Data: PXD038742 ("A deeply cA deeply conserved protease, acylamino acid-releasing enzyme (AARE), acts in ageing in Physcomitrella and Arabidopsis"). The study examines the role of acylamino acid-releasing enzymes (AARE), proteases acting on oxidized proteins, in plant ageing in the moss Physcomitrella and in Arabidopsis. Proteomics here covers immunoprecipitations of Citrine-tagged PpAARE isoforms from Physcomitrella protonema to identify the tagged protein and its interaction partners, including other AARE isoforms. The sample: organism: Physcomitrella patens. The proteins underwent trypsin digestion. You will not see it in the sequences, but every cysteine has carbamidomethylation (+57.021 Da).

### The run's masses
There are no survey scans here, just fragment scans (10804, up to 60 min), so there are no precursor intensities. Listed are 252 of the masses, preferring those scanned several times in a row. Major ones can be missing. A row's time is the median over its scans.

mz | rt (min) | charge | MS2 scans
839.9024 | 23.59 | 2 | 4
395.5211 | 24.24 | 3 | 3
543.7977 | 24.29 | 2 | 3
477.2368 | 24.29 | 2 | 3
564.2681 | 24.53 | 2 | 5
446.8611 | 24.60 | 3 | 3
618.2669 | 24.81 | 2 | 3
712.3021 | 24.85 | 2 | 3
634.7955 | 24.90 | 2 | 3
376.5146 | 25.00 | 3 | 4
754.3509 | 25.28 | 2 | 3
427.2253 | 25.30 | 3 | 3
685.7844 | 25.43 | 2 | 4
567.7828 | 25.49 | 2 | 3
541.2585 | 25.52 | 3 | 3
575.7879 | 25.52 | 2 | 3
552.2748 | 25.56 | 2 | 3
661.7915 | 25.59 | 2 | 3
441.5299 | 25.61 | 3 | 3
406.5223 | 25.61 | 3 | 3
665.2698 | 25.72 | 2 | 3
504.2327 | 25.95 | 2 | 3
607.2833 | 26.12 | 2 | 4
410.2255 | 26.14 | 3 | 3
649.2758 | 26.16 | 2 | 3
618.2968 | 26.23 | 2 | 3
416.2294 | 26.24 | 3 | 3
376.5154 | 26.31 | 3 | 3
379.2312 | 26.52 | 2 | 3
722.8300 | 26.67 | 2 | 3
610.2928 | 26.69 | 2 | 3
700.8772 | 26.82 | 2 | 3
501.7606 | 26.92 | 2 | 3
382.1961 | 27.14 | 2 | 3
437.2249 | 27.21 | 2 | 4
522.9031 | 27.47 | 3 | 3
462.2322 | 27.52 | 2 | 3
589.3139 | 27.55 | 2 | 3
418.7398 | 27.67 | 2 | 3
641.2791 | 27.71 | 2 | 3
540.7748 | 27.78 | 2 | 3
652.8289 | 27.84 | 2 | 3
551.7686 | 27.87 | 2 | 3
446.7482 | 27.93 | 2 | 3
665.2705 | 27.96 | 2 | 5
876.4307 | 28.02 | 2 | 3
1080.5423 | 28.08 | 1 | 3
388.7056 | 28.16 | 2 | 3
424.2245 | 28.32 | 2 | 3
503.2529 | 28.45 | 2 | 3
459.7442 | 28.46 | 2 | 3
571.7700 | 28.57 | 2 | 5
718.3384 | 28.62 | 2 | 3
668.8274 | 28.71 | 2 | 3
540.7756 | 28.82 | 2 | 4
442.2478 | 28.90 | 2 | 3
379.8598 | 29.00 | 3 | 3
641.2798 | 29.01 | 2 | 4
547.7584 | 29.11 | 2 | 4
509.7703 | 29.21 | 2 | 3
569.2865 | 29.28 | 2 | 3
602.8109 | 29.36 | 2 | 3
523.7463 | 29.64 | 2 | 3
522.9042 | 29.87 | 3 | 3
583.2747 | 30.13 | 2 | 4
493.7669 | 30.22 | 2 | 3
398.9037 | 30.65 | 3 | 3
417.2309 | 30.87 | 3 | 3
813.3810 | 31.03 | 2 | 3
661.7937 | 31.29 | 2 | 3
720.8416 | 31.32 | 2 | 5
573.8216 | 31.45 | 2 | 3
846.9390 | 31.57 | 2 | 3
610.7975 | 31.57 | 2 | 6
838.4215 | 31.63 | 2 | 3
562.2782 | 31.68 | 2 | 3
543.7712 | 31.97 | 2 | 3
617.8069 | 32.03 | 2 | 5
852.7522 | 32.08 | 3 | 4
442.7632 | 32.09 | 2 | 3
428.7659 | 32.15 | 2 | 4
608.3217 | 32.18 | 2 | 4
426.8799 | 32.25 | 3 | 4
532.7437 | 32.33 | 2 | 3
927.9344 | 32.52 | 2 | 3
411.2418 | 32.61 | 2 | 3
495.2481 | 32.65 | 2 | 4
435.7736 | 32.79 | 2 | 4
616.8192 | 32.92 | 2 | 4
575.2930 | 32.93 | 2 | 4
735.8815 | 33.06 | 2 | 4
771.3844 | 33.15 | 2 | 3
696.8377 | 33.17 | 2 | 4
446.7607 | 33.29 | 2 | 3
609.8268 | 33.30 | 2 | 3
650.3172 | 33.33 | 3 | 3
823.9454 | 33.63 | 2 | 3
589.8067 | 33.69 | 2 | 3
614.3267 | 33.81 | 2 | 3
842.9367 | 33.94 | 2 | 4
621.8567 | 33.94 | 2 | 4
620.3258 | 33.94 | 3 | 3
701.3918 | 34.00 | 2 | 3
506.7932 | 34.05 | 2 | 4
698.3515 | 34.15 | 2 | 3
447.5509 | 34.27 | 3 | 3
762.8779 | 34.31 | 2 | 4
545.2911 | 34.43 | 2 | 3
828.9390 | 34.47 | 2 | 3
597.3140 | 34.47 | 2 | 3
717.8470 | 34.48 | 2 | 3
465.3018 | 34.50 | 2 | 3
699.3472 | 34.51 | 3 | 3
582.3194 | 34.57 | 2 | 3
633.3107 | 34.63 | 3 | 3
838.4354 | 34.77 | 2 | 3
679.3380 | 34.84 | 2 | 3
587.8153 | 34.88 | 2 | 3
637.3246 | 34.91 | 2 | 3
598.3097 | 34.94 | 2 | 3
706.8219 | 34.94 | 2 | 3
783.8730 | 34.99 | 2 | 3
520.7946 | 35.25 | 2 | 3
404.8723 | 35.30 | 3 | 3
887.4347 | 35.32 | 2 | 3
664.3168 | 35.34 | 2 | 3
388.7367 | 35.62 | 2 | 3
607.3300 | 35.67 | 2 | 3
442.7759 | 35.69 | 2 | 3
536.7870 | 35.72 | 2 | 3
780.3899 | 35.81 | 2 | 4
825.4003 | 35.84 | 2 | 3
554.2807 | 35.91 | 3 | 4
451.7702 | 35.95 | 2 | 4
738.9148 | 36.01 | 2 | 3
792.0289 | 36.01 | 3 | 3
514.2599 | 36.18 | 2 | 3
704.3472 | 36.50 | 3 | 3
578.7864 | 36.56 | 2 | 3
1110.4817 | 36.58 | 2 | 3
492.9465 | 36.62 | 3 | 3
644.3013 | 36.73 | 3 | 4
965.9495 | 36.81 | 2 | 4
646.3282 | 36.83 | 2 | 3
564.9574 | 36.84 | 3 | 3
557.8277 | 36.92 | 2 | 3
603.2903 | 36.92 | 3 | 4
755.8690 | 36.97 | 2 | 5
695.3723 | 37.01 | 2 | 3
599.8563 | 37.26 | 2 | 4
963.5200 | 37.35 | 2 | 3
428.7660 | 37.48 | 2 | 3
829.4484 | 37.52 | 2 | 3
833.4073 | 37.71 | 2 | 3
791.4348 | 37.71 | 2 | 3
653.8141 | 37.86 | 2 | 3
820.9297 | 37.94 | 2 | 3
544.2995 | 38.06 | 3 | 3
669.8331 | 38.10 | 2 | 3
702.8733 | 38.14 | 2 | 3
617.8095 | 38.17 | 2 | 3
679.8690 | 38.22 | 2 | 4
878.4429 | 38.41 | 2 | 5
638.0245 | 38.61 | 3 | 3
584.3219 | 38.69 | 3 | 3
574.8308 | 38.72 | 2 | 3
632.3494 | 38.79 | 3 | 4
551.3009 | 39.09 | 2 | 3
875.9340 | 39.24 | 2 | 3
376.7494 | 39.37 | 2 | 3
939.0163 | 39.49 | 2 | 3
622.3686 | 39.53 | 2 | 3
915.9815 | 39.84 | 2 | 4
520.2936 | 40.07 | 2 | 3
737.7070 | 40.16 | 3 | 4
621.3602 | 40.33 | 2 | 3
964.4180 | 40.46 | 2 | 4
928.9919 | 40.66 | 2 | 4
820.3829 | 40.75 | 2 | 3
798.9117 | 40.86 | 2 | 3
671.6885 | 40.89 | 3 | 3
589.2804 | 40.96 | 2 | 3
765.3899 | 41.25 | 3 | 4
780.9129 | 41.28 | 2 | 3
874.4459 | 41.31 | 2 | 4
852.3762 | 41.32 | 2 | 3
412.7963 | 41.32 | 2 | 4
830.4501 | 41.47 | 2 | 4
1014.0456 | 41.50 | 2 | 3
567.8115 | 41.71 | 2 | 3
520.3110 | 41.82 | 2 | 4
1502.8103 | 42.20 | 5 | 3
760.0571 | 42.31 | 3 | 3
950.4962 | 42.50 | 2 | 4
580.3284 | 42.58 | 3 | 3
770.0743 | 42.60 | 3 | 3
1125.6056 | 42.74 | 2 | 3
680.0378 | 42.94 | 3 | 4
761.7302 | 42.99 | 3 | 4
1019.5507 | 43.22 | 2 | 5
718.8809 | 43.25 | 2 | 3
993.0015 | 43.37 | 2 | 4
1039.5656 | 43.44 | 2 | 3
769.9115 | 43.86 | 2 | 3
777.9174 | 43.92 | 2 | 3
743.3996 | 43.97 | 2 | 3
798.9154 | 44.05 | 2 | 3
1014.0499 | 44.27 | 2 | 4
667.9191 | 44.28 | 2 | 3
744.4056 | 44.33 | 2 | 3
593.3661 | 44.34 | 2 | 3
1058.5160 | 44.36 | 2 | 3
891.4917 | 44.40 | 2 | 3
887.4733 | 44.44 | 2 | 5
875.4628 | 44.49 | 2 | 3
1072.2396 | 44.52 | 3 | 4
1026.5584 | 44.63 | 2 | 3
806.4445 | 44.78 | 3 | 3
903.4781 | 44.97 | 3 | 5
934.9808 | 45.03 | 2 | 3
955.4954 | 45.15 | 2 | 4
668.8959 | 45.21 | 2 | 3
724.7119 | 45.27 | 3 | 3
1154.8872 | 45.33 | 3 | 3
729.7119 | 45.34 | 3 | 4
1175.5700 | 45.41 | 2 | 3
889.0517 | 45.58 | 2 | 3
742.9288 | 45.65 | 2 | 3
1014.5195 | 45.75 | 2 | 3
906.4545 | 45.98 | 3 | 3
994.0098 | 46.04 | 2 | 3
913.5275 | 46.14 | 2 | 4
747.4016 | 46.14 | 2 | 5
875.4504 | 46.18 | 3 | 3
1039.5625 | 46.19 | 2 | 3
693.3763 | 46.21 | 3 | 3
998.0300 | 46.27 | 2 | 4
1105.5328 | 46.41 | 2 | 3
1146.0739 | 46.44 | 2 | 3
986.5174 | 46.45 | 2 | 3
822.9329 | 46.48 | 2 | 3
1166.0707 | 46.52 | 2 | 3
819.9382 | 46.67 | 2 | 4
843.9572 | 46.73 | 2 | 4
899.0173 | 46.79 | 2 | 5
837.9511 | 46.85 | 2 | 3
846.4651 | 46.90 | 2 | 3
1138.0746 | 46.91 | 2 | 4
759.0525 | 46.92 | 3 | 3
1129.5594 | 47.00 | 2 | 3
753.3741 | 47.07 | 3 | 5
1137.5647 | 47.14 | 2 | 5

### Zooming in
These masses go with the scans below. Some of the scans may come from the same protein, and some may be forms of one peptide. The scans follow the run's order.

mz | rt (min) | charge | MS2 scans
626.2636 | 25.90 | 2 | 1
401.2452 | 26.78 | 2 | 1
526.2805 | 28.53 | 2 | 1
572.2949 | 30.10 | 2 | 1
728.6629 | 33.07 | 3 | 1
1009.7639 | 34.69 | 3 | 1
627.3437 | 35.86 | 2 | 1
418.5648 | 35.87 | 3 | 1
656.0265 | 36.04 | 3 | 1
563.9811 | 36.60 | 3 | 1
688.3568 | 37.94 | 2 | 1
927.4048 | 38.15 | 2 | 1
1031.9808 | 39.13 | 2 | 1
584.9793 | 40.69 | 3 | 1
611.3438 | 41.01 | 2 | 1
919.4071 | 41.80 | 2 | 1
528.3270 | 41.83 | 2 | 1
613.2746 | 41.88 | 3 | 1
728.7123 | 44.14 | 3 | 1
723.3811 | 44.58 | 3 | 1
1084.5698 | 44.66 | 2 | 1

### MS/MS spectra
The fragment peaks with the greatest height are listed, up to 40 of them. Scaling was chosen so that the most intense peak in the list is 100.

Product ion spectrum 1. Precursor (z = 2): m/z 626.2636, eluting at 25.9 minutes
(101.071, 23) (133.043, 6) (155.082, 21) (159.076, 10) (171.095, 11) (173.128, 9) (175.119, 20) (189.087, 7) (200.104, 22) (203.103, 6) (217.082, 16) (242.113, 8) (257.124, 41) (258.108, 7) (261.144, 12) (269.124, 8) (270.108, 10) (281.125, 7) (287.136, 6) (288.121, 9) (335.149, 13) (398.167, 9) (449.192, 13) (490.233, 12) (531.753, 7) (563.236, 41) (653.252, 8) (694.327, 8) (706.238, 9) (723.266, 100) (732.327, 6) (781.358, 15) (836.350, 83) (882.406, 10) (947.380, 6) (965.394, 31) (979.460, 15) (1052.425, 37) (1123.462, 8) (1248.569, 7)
Putative peptide: GAASELCNNCR 0.99
From: CCHC-type domain-containing protein (LOC112289768, A0A2K1JQB7, Physcomitrium patens)
Fragment assignments:
723.266,y5+
836.350,y6+
563.236,y4+
1052.425,y8+
965.394,y7+
101.071,a2+
200.104,b3+
175.119,y1+
217.082,internal-SE
449.192,y3+
335.149,y2+
159.076,internal-AS
270.108,internal-ASE-H2O
398.167,b5-H2O+
288.121,internal-ASE
706.238,y5-NH3+
1123.462,y9+
269.124,b4-H2O+
189.087,internal-SE-CO
287.136,b4+
947.380,y7-H2O+
133.043,immonium C(cam)

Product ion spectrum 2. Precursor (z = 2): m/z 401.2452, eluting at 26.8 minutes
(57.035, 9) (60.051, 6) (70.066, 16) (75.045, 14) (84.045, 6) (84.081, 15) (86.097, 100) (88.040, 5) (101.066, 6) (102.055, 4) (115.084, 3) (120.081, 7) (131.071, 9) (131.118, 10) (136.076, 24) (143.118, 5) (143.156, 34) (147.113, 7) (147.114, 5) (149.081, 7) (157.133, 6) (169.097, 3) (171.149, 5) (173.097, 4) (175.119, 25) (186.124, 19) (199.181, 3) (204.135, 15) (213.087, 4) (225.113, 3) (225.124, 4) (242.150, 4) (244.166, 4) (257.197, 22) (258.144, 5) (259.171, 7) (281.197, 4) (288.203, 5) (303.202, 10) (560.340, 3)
Putative peptide: IQSGIVGK 0.40 or none of these 0.60
From: CCHC-type domain-containing protein (LOC112289768, A0A2K1JQB7, Physcomitrium patens), if the peptide is right
Fragment assignments:
86.097,immonium L/I
186.124,y2-H2O+
204.135,y2+
84.081,immonium K-NH3
303.202,y3+
147.113,y1+
84.045,immonium Q-NH3
258.144,internal-SGI
225.124,b2-NH3+
242.150,b2+
560.340,y6+

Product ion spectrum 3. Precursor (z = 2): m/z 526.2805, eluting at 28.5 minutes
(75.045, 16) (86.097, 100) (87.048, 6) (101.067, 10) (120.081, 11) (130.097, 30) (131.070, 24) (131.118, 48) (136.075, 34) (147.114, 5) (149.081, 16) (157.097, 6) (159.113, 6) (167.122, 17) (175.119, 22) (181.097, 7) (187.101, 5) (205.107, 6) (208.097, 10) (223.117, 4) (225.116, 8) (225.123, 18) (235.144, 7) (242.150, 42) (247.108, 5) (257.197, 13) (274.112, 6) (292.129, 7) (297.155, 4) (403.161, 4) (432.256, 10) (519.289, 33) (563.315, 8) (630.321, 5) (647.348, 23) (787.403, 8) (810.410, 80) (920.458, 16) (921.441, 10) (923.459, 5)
Putative peptide: LQYQSGSIR 0.99
From: Gamma-tubulin complex component (LOC112290340, A0A2K1JLA6, Physcomitrium patens)
Fragment assignments:
86.097,immonium L/I
810.410,y7+
242.150,b2+
136.075,immonium Y
519.289,y5+
647.348,y6+
175.119,y1+
225.123,b2-NH3+
920.458,y8-H2O+
921.441,y8-NH3+
432.256,y4+
292.129,internal-QY
630.321,y6-NH3+

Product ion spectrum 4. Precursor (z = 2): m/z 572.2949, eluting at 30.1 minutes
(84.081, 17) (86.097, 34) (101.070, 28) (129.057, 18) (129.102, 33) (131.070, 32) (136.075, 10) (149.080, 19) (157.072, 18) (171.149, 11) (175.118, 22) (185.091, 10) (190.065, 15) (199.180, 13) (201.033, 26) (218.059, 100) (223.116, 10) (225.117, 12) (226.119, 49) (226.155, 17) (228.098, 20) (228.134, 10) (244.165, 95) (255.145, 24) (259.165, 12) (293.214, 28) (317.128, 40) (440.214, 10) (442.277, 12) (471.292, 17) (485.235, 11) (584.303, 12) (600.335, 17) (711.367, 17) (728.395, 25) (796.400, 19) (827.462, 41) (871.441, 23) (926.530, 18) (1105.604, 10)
Putative peptide: GCVVQEGGIPK 0.99
From: CCHC-type domain-containing protein (LOC112289768, A0A2K1JQB7, Physcomitrium patens)
Fragment assignments:
218.059,b2+
244.165,y2+
827.462,y8+
317.128,b3+
86.097,immonium L/I
129.102,y1-H2O+
101.070,immonium Q
728.395,y7+
926.530,y9+
226.155,y2-H2O+
711.367,y7-NH3+
471.292,y5+
600.335,y6+
84.081,immonium K-NH3
190.065,a2+
228.134,internal-VQ

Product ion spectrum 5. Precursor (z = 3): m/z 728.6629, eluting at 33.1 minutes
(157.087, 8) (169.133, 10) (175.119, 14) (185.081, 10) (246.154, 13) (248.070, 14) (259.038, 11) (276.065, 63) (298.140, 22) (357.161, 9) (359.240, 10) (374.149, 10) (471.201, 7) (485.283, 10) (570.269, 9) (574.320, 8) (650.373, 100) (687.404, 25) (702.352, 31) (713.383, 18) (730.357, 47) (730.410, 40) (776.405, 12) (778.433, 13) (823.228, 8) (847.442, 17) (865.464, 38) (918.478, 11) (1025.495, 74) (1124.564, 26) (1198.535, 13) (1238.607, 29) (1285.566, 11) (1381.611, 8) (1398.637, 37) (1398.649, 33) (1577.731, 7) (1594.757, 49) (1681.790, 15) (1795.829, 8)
Putative peptide: DCINSPVCNVCSQPGHIAR 0.99
From: CCHC-type domain-containing protein (LOC112289768, A0A2K1JQB7, Physcomitrium patens)
Fragment assignments:
650.373,y6+
1025.495,y9+
276.065,b2+
1594.757,y14+
865.464,y8+
1398.637,y12+
1238.607,y11+
1124.564,y10+
1681.790,y15+
248.070,a2+
175.119,y1+
246.154,y2+
778.433,y7+
374.149,internal-VCN
359.240,y3+
357.161,internal-PVC
570.269,internal-PVCNV
1795.829,y16+
1381.611,y12-NH3+
471.201,internal-PVCN
1577.731,y14-NH3+

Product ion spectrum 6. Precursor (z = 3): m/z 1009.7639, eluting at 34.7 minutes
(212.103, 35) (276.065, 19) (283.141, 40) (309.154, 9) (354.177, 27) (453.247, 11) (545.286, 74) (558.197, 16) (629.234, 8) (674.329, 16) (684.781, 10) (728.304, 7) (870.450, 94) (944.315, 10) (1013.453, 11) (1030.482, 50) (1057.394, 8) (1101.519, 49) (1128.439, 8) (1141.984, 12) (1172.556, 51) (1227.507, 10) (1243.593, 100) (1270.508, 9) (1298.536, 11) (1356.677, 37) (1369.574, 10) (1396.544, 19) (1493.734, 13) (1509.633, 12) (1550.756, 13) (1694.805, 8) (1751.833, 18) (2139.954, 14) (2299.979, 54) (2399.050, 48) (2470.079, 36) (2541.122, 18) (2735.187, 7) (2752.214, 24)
Putative peptide: DCPNAAVCNNCGGSGHIAAACPVEPLCR 0.99
From: CCHC-type domain-containing protein (LOC112289768, A0A2K1JQB7, Physcomitrium patens)
Fragment assignments:
1243.593,y11+
870.450,y7+
545.286,y4+
2299.979,y21+
1172.556,y10+
1030.482,y8+
1101.519,y9+
2399.050,y22+
283.141,internal-PNA
1356.677,y12+
2470.079,y23+
212.103,internal-PN
354.177,internal-PNAA
2752.214,y26+
276.065,b2+
1751.833,y17+
2541.122,y24+
674.329,y5+
558.197,b5+
2139.954,y20+
1493.734,y13+
1550.756,y14+
1141.984,y21-NH3++
453.247,internal-PNAAV
1013.453,y19++
629.234,b6+
1694.805,y16+
728.304,b7+
2735.187,y26-NH3+

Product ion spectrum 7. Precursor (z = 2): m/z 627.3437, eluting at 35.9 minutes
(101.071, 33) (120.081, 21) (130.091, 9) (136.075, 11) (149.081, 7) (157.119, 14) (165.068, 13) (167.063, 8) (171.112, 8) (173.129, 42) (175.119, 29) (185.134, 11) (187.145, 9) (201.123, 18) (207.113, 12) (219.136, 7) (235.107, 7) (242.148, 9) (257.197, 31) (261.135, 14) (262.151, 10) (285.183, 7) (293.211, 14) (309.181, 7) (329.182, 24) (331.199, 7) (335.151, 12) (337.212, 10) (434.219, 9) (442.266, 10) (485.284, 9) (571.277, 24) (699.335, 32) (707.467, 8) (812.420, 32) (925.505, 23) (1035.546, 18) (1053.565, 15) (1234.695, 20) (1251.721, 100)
Putative peptide: SLQLLQHVCR 0.99
From: Gamma-tubulin complex component (LOC112290340, A0A2K1JLA6, Physcomitrium patens)
Fragment assignments:
173.129,a2+
101.071,immonium Q
812.420,y6+
699.335,y5+
175.119,y1+
571.277,y4+
329.182,b3+
925.505,y7+
201.123,b2+
1053.565,y8+
335.151,y2+
442.266,b4+
434.219,y3+

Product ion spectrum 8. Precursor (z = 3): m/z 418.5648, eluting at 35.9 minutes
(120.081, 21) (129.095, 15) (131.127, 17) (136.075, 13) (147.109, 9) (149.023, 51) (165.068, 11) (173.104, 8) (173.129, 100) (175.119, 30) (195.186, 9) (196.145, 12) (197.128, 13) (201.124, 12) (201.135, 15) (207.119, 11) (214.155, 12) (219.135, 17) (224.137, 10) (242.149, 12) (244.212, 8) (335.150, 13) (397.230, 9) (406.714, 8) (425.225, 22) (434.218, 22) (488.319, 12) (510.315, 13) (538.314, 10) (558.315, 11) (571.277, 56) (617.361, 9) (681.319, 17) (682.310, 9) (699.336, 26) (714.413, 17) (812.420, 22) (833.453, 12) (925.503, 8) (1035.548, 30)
The same neutral mass as scan 7, in a different charge state and at about the same time. Recurring here: scan 7's b2+, y1+, y2+, y3+, y4+, y5+, y6+ and y7+.
Putative peptide: SLQLLQHVCR 0.99
From: Gamma-tubulin complex component (LOC112290340, A0A2K1JLA6, Physcomitrium patens)
Fragment assignments:
173.129,a2+
571.277,y4+
175.119,y1+
699.336,y5+
434.218,y3+
812.420,y6+
335.150,y2+
214.155,internal-LQ-CO
242.149,internal-LQ
201.124,b2+
682.310,y5-NH3+
925.503,y7+
406.714,y6++

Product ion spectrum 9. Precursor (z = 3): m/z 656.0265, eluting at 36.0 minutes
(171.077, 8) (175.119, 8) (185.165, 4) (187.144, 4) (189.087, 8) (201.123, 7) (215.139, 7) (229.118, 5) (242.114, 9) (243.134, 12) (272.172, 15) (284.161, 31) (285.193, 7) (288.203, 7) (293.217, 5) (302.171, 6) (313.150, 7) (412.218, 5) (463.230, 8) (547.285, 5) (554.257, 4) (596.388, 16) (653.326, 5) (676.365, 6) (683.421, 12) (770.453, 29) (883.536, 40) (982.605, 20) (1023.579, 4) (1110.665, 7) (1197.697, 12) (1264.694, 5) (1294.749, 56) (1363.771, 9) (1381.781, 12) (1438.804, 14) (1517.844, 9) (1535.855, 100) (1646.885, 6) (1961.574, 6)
Putative peptide: STLEPGSPSQVLSSPKVPR 0.99
From: Gamma-tubulin complex component (LOC112290340, A0A2K1JLA6, Physcomitrium patens)
Fragment assignments:
1535.855,y15+
1294.749,y12+
883.536,y8+
284.161,b3-H2O+
770.453,y7+
982.605,y9+
596.388,y5+
272.172,y2+
1438.804,y14+
1197.697,y11+
683.421,y6+
243.134,internal-LE
1381.781,y13+
1363.771,y13-H2O+
1517.844,y15-H2O+
242.114,internal-PGS
189.087,b2+
171.077,b2-H2O+
175.119,y1+
201.123,internal-LS
1110.665,y10+
215.139,internal-TL
313.150,internal-PSQ
1646.885,y16-H2O+
302.171,b3+
412.218,internal-PSQV
554.257,internal-PGSPSQ
187.144,internal-TL-CO

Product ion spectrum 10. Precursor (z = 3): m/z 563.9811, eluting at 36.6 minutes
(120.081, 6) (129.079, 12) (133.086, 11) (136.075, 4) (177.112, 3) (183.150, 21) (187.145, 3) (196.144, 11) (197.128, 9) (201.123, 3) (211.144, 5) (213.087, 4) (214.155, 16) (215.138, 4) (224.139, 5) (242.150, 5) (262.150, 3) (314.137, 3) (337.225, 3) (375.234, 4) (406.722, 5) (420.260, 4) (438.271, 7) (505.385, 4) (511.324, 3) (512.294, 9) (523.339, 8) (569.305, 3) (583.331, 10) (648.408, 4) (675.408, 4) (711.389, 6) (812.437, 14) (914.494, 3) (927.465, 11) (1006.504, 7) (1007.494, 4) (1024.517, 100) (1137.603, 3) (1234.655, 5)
Putative peptide: QILTPIPDTQAHLSR 0.99
From: Gamma-tubulin complex component (LOC112290340, A0A2K1JLA6, Physcomitrium patens)
Fragment assignments:
1024.517,y9+
183.150,internal-PI-CO
214.155,a2+
812.437,y7+
927.465,y8+
583.331,y5+
197.128,internal-LT-H2O
512.294,y4+
1006.504,y9-H2O+
438.271,b4-H2O+
711.389,y6+
211.144,internal-PI
406.722,y7++
224.139,b2-H2O+
1234.655,y11+
242.150,b2+
213.087,internal-PD
375.234,y3+
215.138,internal-LT
648.408,b6-H2O+
1007.494,y9-NH3+
262.150,y2+
187.145,internal-LT-CO
337.225,b3-H2O+
569.305,y10++
1137.603,y10+
314.137,internal-PDT
201.123,internal-LS

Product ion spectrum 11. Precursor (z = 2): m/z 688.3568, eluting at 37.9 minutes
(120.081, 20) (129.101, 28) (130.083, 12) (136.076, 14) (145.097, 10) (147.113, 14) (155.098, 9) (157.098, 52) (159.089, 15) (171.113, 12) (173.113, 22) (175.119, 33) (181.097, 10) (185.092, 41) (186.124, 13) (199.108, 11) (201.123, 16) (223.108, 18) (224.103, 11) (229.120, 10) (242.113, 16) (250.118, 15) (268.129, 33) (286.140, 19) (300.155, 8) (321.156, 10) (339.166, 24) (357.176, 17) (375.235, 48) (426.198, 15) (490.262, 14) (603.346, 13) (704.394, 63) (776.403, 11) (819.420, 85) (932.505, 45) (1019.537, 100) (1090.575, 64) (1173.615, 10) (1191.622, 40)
Putative peptide: SPTASIDTLDSLR 0.99
From: Gamma-tubulin complex component (LOC112290340, A0A2K1JLA6, Physcomitrium patens)
Fragment assignments:
1019.537,y9+
819.420,y7+
1090.575,y10+
704.394,y6+
157.098,a2+
375.235,y3+
932.505,y8+
185.092,b2+
1191.622,y11+
175.119,y1+
268.129,b3-H2O+
339.166,b4-H2O+
286.140,b3+
357.176,b4+
201.123,internal-SI
426.198,b5-H2O+
490.262,y4+
603.346,y5+
171.113,internal-PT-CO
199.108,internal-PT
181.097,internal-PT-H2O
1173.615,y11-H2O+
229.120,internal-ID

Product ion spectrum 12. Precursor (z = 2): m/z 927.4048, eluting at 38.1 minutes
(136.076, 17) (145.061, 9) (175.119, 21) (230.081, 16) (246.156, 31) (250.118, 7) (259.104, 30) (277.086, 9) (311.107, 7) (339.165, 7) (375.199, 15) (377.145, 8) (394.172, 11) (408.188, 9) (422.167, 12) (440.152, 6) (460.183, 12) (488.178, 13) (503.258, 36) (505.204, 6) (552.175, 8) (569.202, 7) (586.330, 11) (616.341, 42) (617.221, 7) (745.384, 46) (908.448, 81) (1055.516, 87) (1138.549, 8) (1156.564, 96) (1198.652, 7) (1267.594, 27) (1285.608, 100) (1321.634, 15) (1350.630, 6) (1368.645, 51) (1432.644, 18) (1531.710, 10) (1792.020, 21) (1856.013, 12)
Putative peptide: SGNYM(ox)ETFYEIQEAR 0.99
From: Gamma-tubulin complex component (LOC112290340, A0A2K1JLA6, Physcomitrium patens)
Fragment assignments:
1285.608,y10+
1156.564,y9+
1055.516,y8+
908.448,y7+
1368.645,y11-CH4SO+
745.384,y6+
616.341,y5+
503.258,y4+
246.156,y2+
259.104,b3+
1267.594,y10-H2O+
175.119,y1+
1432.644,y11+
136.076,immonium Y
375.199,y3+
422.167,b4+
394.172,a4+
1531.710,y12-CH4SO+
145.061,b2+
277.086,internal-M(ox)E
1138.549,y9-H2O+
552.175,b5-NH3+
311.107,internal-YM(ox)
569.202,b5+
440.152,internal-YM(ox)E
505.204,b5-CH4SO+

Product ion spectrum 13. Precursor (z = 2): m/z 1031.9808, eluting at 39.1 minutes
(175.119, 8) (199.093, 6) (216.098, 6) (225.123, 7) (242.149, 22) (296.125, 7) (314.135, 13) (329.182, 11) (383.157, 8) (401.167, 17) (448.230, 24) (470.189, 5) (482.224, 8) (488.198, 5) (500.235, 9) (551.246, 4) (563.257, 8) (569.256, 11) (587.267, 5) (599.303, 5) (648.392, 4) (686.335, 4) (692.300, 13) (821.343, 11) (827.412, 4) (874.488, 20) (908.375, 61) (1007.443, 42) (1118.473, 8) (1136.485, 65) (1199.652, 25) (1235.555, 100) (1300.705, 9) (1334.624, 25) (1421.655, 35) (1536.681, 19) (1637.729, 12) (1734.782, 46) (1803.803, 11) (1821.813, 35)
Putative peptide: LQSPTDSVVEVSEEDSWR 0.99
From: Gamma-tubulin complex component (LOC112290340, A0A2K1JLA6, Physcomitrium patens)
Fragment assignments:
1235.555,y10+
1136.485,y9+
908.375,y7+
1734.782,y15+
1007.443,y8+
1421.655,y12+
1821.813,y16+
1334.624,y11+
448.230,y3+
242.149,b2+
1536.681,y13+
401.167,internal-SPTD
692.300,y5+
314.135,internal-PTD
1637.729,y14+
821.343,y6+
329.182,b3+
1803.803,y16-H2O+
500.235,internal-PTDSV
563.257,y4+
175.119,y1+
1118.473,y9-H2O+
225.123,b2-NH3+
296.125,internal-PTD-H2O
599.303,internal-PTDSVV
Another precursor seems to contribute: NTDDNSLTPEVPESTSILK, 2+, precursor 1030.51. Ions: b2+ 216.098, y6+ 648.392, y8+ 874.488, y11+ 1199.652, y12+ 1300.705

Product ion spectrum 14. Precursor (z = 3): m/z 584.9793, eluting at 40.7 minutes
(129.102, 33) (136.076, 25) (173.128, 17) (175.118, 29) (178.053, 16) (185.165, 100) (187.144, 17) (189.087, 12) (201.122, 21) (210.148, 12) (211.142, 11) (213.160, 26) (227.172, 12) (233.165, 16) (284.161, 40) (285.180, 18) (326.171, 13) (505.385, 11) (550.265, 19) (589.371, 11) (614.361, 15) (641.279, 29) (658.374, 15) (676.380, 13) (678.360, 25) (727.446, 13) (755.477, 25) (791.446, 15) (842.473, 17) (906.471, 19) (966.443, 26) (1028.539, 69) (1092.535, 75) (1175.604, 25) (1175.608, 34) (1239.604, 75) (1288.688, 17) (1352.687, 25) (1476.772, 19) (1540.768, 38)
Putative peptide: LVSTLFGEDLKVM(ox)ER 0.99
From: Gamma-tubulin complex component (LOC112290340, A0A2K1JLA6, Physcomitrium patens)
Fragment assignments:
185.165,a2+
1239.604,y10+
1092.535,y9+
1028.539,y9-CH4SO+
1540.768,y13+
175.118,y1+
213.160,b2+
678.360,y5+
1352.687,y11+
1175.604,y10-CH4SO+
1476.772,y13-CH4SO+
550.265,y4+
906.471,y7+
1288.688,y11-CH4SO+
842.473,y7-CH4SO+
614.361,y5-CH4SO+
791.446,y6+
727.446,y6-CH4SO+
189.087,internal-ST

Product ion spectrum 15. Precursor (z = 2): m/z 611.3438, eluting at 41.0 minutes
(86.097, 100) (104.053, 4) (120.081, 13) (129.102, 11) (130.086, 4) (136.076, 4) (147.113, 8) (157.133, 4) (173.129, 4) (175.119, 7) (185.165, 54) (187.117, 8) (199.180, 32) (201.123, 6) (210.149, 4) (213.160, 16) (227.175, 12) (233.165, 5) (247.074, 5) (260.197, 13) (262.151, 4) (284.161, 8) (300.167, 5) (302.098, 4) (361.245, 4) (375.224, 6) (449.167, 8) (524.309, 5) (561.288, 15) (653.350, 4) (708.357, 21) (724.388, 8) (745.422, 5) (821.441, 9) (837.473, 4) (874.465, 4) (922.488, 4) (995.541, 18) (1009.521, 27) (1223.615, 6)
Relative to scan 14, the neutral mass is about 531.24 Da lighter. The peaks in common include that scan's b2+. Shifted by that mass: scan 14's y5+ to 147.113 (y1+ here), y6+ to 260.197 (y2+ here), y7+ to 375.224 (y3+ here), y9+ to 561.288 (y5+ here), y10+ to 708.357 (y6+ here).
Putative peptide: LVSTLFGEDLK 0.90
From: Gamma-tubulin complex component (LOC112290340, A0A2K1JLA6, Physcomitrium patens)
Fragment assignments:
86.097,immonium L/I
185.165,a2+
1009.521,y9+
708.357,y6+
213.160,b2+
561.288,y5+
260.197,y2+
120.081,immonium F
129.102,y1-H2O+
821.441,y7+
449.167,internal-FGED
147.113,y1+
375.224,y3+
922.488,y8+
302.098,internal-GED
130.086,y1-NH3+
Another precursor seems to contribute: IISAIAEYTIK, 2+, precursor 611.36. Ions: b2+ 227.175, y3+ 361.245, y4+ 524.309, y5+ 653.350, y6+ 724.388, y7+ 837.473, y9+ 995.541

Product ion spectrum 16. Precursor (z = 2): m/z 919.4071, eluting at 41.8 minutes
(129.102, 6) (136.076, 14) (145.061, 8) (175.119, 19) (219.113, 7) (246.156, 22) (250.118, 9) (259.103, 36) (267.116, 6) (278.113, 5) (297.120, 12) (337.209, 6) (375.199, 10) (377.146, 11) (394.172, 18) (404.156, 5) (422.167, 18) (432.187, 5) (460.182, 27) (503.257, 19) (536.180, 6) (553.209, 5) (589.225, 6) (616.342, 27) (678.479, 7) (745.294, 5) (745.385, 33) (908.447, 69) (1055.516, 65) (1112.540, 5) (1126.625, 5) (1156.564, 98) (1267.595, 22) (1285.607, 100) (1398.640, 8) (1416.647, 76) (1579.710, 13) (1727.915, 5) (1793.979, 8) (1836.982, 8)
Compared with scan 12, the neutral mass is about 16.00 Da lighter. Shared peaks include that scan's y3+, y4+, y5+, y6+, y7+, y8+, y9+ and y10+. Moved by the same mass: scan 12's b5+ to 553.209, y11+ to 1416.647.
Putative peptide: SGNYMETFYEIQEAR 0.99
From: Gamma-tubulin complex component (LOC112290340, A0A2K1JLA6, Physcomitrium patens)
Fragment assignments:
1285.607,y10+
1156.564,y9+
1416.647,y11+
908.447,y7+
1055.516,y8+
259.103,b3+
745.385,y6+
616.342,y5+
246.156,y2+
1267.595,y10-H2O+
175.119,y1+
503.257,y4+
422.167,b4+
394.172,a4+
136.076,immonium Y
1579.710,y12+
375.199,y3+
250.118,internal-NY-CO
1398.640,y11-H2O+
145.061,b2+
536.180,b5-NH3+
278.113,internal-NY
553.209,b5+
404.156,b4-H2O+

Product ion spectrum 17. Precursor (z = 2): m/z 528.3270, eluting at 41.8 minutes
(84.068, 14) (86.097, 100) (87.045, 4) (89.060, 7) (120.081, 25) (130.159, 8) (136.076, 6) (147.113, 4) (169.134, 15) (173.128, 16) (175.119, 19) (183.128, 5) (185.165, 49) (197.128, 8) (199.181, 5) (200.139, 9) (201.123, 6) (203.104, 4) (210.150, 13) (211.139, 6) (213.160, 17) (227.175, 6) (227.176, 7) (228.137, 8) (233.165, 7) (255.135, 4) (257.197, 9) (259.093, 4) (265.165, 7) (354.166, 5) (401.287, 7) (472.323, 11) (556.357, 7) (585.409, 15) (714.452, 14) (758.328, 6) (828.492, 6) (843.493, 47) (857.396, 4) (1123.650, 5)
Putative peptide: LVEELALLR 0.99
From: Gamma-tubulin complex component (LOC112290340, A0A2K1JLA6, Physcomitrium patens)
Fragment assignments:
86.097,immonium L/I
185.165,a2+
843.493,y7+
175.119,y1+
213.160,b2+
585.409,y5+
714.452,y6+
472.323,y4+
401.287,y3+
227.175,internal-LL
199.181,internal-LL-CO
259.093,internal-EE

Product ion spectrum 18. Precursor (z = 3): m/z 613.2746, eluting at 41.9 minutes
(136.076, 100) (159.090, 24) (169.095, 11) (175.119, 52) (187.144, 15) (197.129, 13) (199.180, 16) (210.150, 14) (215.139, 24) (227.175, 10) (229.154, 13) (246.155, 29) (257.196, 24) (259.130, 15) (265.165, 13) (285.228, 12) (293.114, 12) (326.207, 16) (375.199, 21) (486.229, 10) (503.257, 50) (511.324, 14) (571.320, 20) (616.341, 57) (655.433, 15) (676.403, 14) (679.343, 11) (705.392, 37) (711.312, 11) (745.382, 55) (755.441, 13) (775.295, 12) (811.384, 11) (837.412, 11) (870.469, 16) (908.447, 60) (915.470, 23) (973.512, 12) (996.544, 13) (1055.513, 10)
The same neutral mass as scan 16, at another charge and at about the same time. Shared peaks include scan 16's y1+, y2+, y3+, y4+, y5+, y6+, y7+ and y8+.
Putative peptide: SGNYMETFYEIQEAR 0.99
From: Gamma-tubulin complex component (LOC112290340, A0A2K1JLA6, Physcomitrium patens)
Fragment assignments:
136.076,immonium Y
908.447,y7+
616.341,y5+
745.382,y6+
175.119,y1+
503.257,y4+
246.155,y2+
375.199,y3+
293.114,internal-YE
1055.513,y8+
486.229,y4-NH3+

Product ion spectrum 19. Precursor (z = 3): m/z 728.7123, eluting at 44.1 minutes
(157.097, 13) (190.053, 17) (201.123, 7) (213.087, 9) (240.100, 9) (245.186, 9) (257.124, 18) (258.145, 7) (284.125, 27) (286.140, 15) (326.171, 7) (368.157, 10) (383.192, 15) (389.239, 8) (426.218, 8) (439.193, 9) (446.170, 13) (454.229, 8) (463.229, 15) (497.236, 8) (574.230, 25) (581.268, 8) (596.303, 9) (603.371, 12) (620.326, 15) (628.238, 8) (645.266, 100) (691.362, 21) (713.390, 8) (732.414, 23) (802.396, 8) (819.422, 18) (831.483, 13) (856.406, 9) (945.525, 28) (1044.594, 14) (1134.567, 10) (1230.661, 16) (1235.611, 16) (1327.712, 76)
Putative peptide: (ac)-M(ox)QQQALVPGEVNVETLLEK 0.99
From: Gamma-tubulin complex component (LOC112290340, A0A2K1JLA6, Physcomitrium patens)
Fragment assignments:
645.266,b5+
1327.712,y12+
945.525,y8+
284.125,internal-PGE
574.230,b4+
732.414,y6+
257.124,internal-QQ
190.053,b1+
1230.661,y11+
286.140,internal-GEV
383.192,internal-VPGE
1044.594,y9+
831.483,y7+
446.170,b3+
603.371,y5+
596.303,internal-PGEVNV
497.236,internal-PGEVN
628.238,b5-NH3+
581.268,b5-CH4SO+
389.239,y3+
258.145,y2-H2O+

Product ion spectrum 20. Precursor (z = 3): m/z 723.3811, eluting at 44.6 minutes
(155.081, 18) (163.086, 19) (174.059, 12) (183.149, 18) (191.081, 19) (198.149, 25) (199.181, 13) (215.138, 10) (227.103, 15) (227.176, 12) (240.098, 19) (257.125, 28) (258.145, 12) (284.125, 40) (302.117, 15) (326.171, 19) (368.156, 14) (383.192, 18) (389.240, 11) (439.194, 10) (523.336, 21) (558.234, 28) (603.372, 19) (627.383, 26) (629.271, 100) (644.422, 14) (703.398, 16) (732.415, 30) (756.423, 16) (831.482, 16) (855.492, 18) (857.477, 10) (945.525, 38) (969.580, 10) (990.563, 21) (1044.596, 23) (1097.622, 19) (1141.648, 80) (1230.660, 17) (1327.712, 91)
Against scan 19, the neutral mass is about 15.99 Da lighter. Recurring here: scan 19's y3+, y5+, y6+, y7+, y8+, y9+, y11+ and y12+. Moved by the same mass: that scan's b1+ to 174.059, b4+ to 558.234, b5+ to 629.271.
Putative peptide: (ac)-MQQQALVPGEVNVETLLEK 0.99
From: Gamma-tubulin complex component (LOC112290340, A0A2K1JLA6, Physcomitrium patens)
Fragment assignments:
629.271,b5+
1327.712,y12+
284.125,internal-PGE
945.525,y8+
732.415,y6+
257.125,internal-QQ
558.234,b4+
1044.596,y9+
603.372,y5+
383.192,internal-VPGE
155.081,internal-PG
1230.660,y11+
831.482,y7+
302.117,b2+
199.181,internal-LL-CO
174.059,b1+
227.176,internal-LL
258.145,y2-H2O+
389.240,y3+
215.138,internal-TL

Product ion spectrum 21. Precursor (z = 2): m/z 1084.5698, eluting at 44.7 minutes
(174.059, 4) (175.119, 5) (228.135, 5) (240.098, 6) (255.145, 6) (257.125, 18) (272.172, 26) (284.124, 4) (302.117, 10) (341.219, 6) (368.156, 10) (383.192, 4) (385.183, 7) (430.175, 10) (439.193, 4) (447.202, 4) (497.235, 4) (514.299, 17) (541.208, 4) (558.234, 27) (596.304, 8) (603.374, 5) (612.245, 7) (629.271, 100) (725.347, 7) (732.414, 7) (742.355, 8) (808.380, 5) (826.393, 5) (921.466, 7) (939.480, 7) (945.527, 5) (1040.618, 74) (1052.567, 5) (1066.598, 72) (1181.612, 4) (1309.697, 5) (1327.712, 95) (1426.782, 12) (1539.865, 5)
Same neutral mass as scan 20, in a different charge state and at about the same time. Recurring here: scan 20's b1+, b2+, b4+, b5+, y5+, y6+, y8+ and y12+.
Putative peptide: (ac)-MQQQALVPGEVNVETLLEK 0.99
From: Gamma-tubulin complex component (LOC112290340, A0A2K1JLA6, Physcomitrium patens)
Fragment assignments:
629.271,b5+
1327.712,y12+
558.234,b4+
257.125,internal-QQ
1426.782,y13+
302.117,b2+
430.175,b3+
596.304,internal-PGEVNV
742.355,b6+
385.183,internal-QQQ
612.245,b5-NH3+
732.414,y6+
603.374,y5+
1539.865,y14+
1309.697,y12-H2O+
945.527,y8+
383.192,internal-VPGE
174.059,b1+
497.235,internal-PGEVN
284.124,internal-PGE
541.208,b4-NH3+

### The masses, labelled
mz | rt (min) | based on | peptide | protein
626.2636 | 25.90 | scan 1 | GAASELCNNCR | CCHC-type domain-containing protein (A0A2K1JQB7)
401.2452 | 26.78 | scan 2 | IQSGIVGK (only a guess) | CCHC-type domain-containing protein (A0A2K1JQB7), if the peptide is right
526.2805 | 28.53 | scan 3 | LQYQSGSIR | Gamma-tubulin complex component (A0A2K1JLA6)
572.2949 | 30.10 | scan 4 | GCVVQEGGIPK | CCHC-type domain-containing protein (A0A2K1JQB7)
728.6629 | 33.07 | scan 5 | DCINSPVCNVCSQPGHIAR | CCHC-type domain-containing protein (A0A2K1JQB7)
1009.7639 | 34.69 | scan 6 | DCPNAAVCNNCGGSGHIAAACPVEPLCR | CCHC-type domain-containing protein (A0A2K1JQB7)
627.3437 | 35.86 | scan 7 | SLQLLQHVCR | Gamma-tubulin complex component (A0A2K1JLA6)
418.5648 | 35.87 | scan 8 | SLQLLQHVCR | Gamma-tubulin complex component (A0A2K1JLA6)
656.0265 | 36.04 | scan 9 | STLEPGSPSQVLSSPKVPR | Gamma-tubulin complex component (A0A2K1JLA6)
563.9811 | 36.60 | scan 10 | QILTPIPDTQAHLSR | Gamma-tubulin complex component (A0A2K1JLA6)
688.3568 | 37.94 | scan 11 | SPTASIDTLDSLR | Gamma-tubulin complex component (A0A2K1JLA6)
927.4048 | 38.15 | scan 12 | SGNYM(ox)ETFYEIQEAR | Gamma-tubulin complex component (A0A2K1JLA6)
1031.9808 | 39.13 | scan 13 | LQSPTDSVVEVSEEDSWR | Gamma-tubulin complex component (A0A2K1JLA6)
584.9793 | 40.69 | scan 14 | LVSTLFGEDLKVM(ox)ER | Gamma-tubulin complex component (A0A2K1JLA6)
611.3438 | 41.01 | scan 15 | LVSTLFGEDLK | Gamma-tubulin complex component (A0A2K1JLA6)
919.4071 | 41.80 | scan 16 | SGNYMETFYEIQEAR | Gamma-tubulin complex component (A0A2K1JLA6)
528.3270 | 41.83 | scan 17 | LVEELALLR | Gamma-tubulin complex component (A0A2K1JLA6)
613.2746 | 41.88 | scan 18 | SGNYMETFYEIQEAR | Gamma-tubulin complex component (A0A2K1JLA6)
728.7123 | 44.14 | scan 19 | (ac)-M(ox)QQQALVPGEVNVETLLEK | Gamma-tubulin complex component (A0A2K1JLA6)
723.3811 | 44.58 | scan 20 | (ac)-MQQQALVPGEVNVETLLEK | Gamma-tubulin complex component (A0A2K1JLA6)
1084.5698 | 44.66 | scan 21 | (ac)-MQQQALVPGEVNVETLLEK | Gamma-tubulin complex component (A0A2K1JLA6)

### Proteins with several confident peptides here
- Scans 1, 4, 5 and 6: 4 peptides of CCHC-type domain-containing protein (LOC112289768, A0A2K1JQB7, Physcomitrium patens). These scans cover residues 63-73, 81-108, 138-148 and 183-201 of its 272 residues. Scan 2 may belong here too.
- Scans 3, 7, 8, 9, 10, 11, 12, 13, 14, 15, 16, 17, 18, 19, 20 and 21: 11 peptides of Gamma-tubulin complex component (LOC112290340, A0A2K1JLA6, Physcomitrium patens). These scans cover residues 1-19, 327-345, 379-388, 507-521, 598-624, 708-722, 803-811, 900-912 and 1127-1141 of its 1147 residues.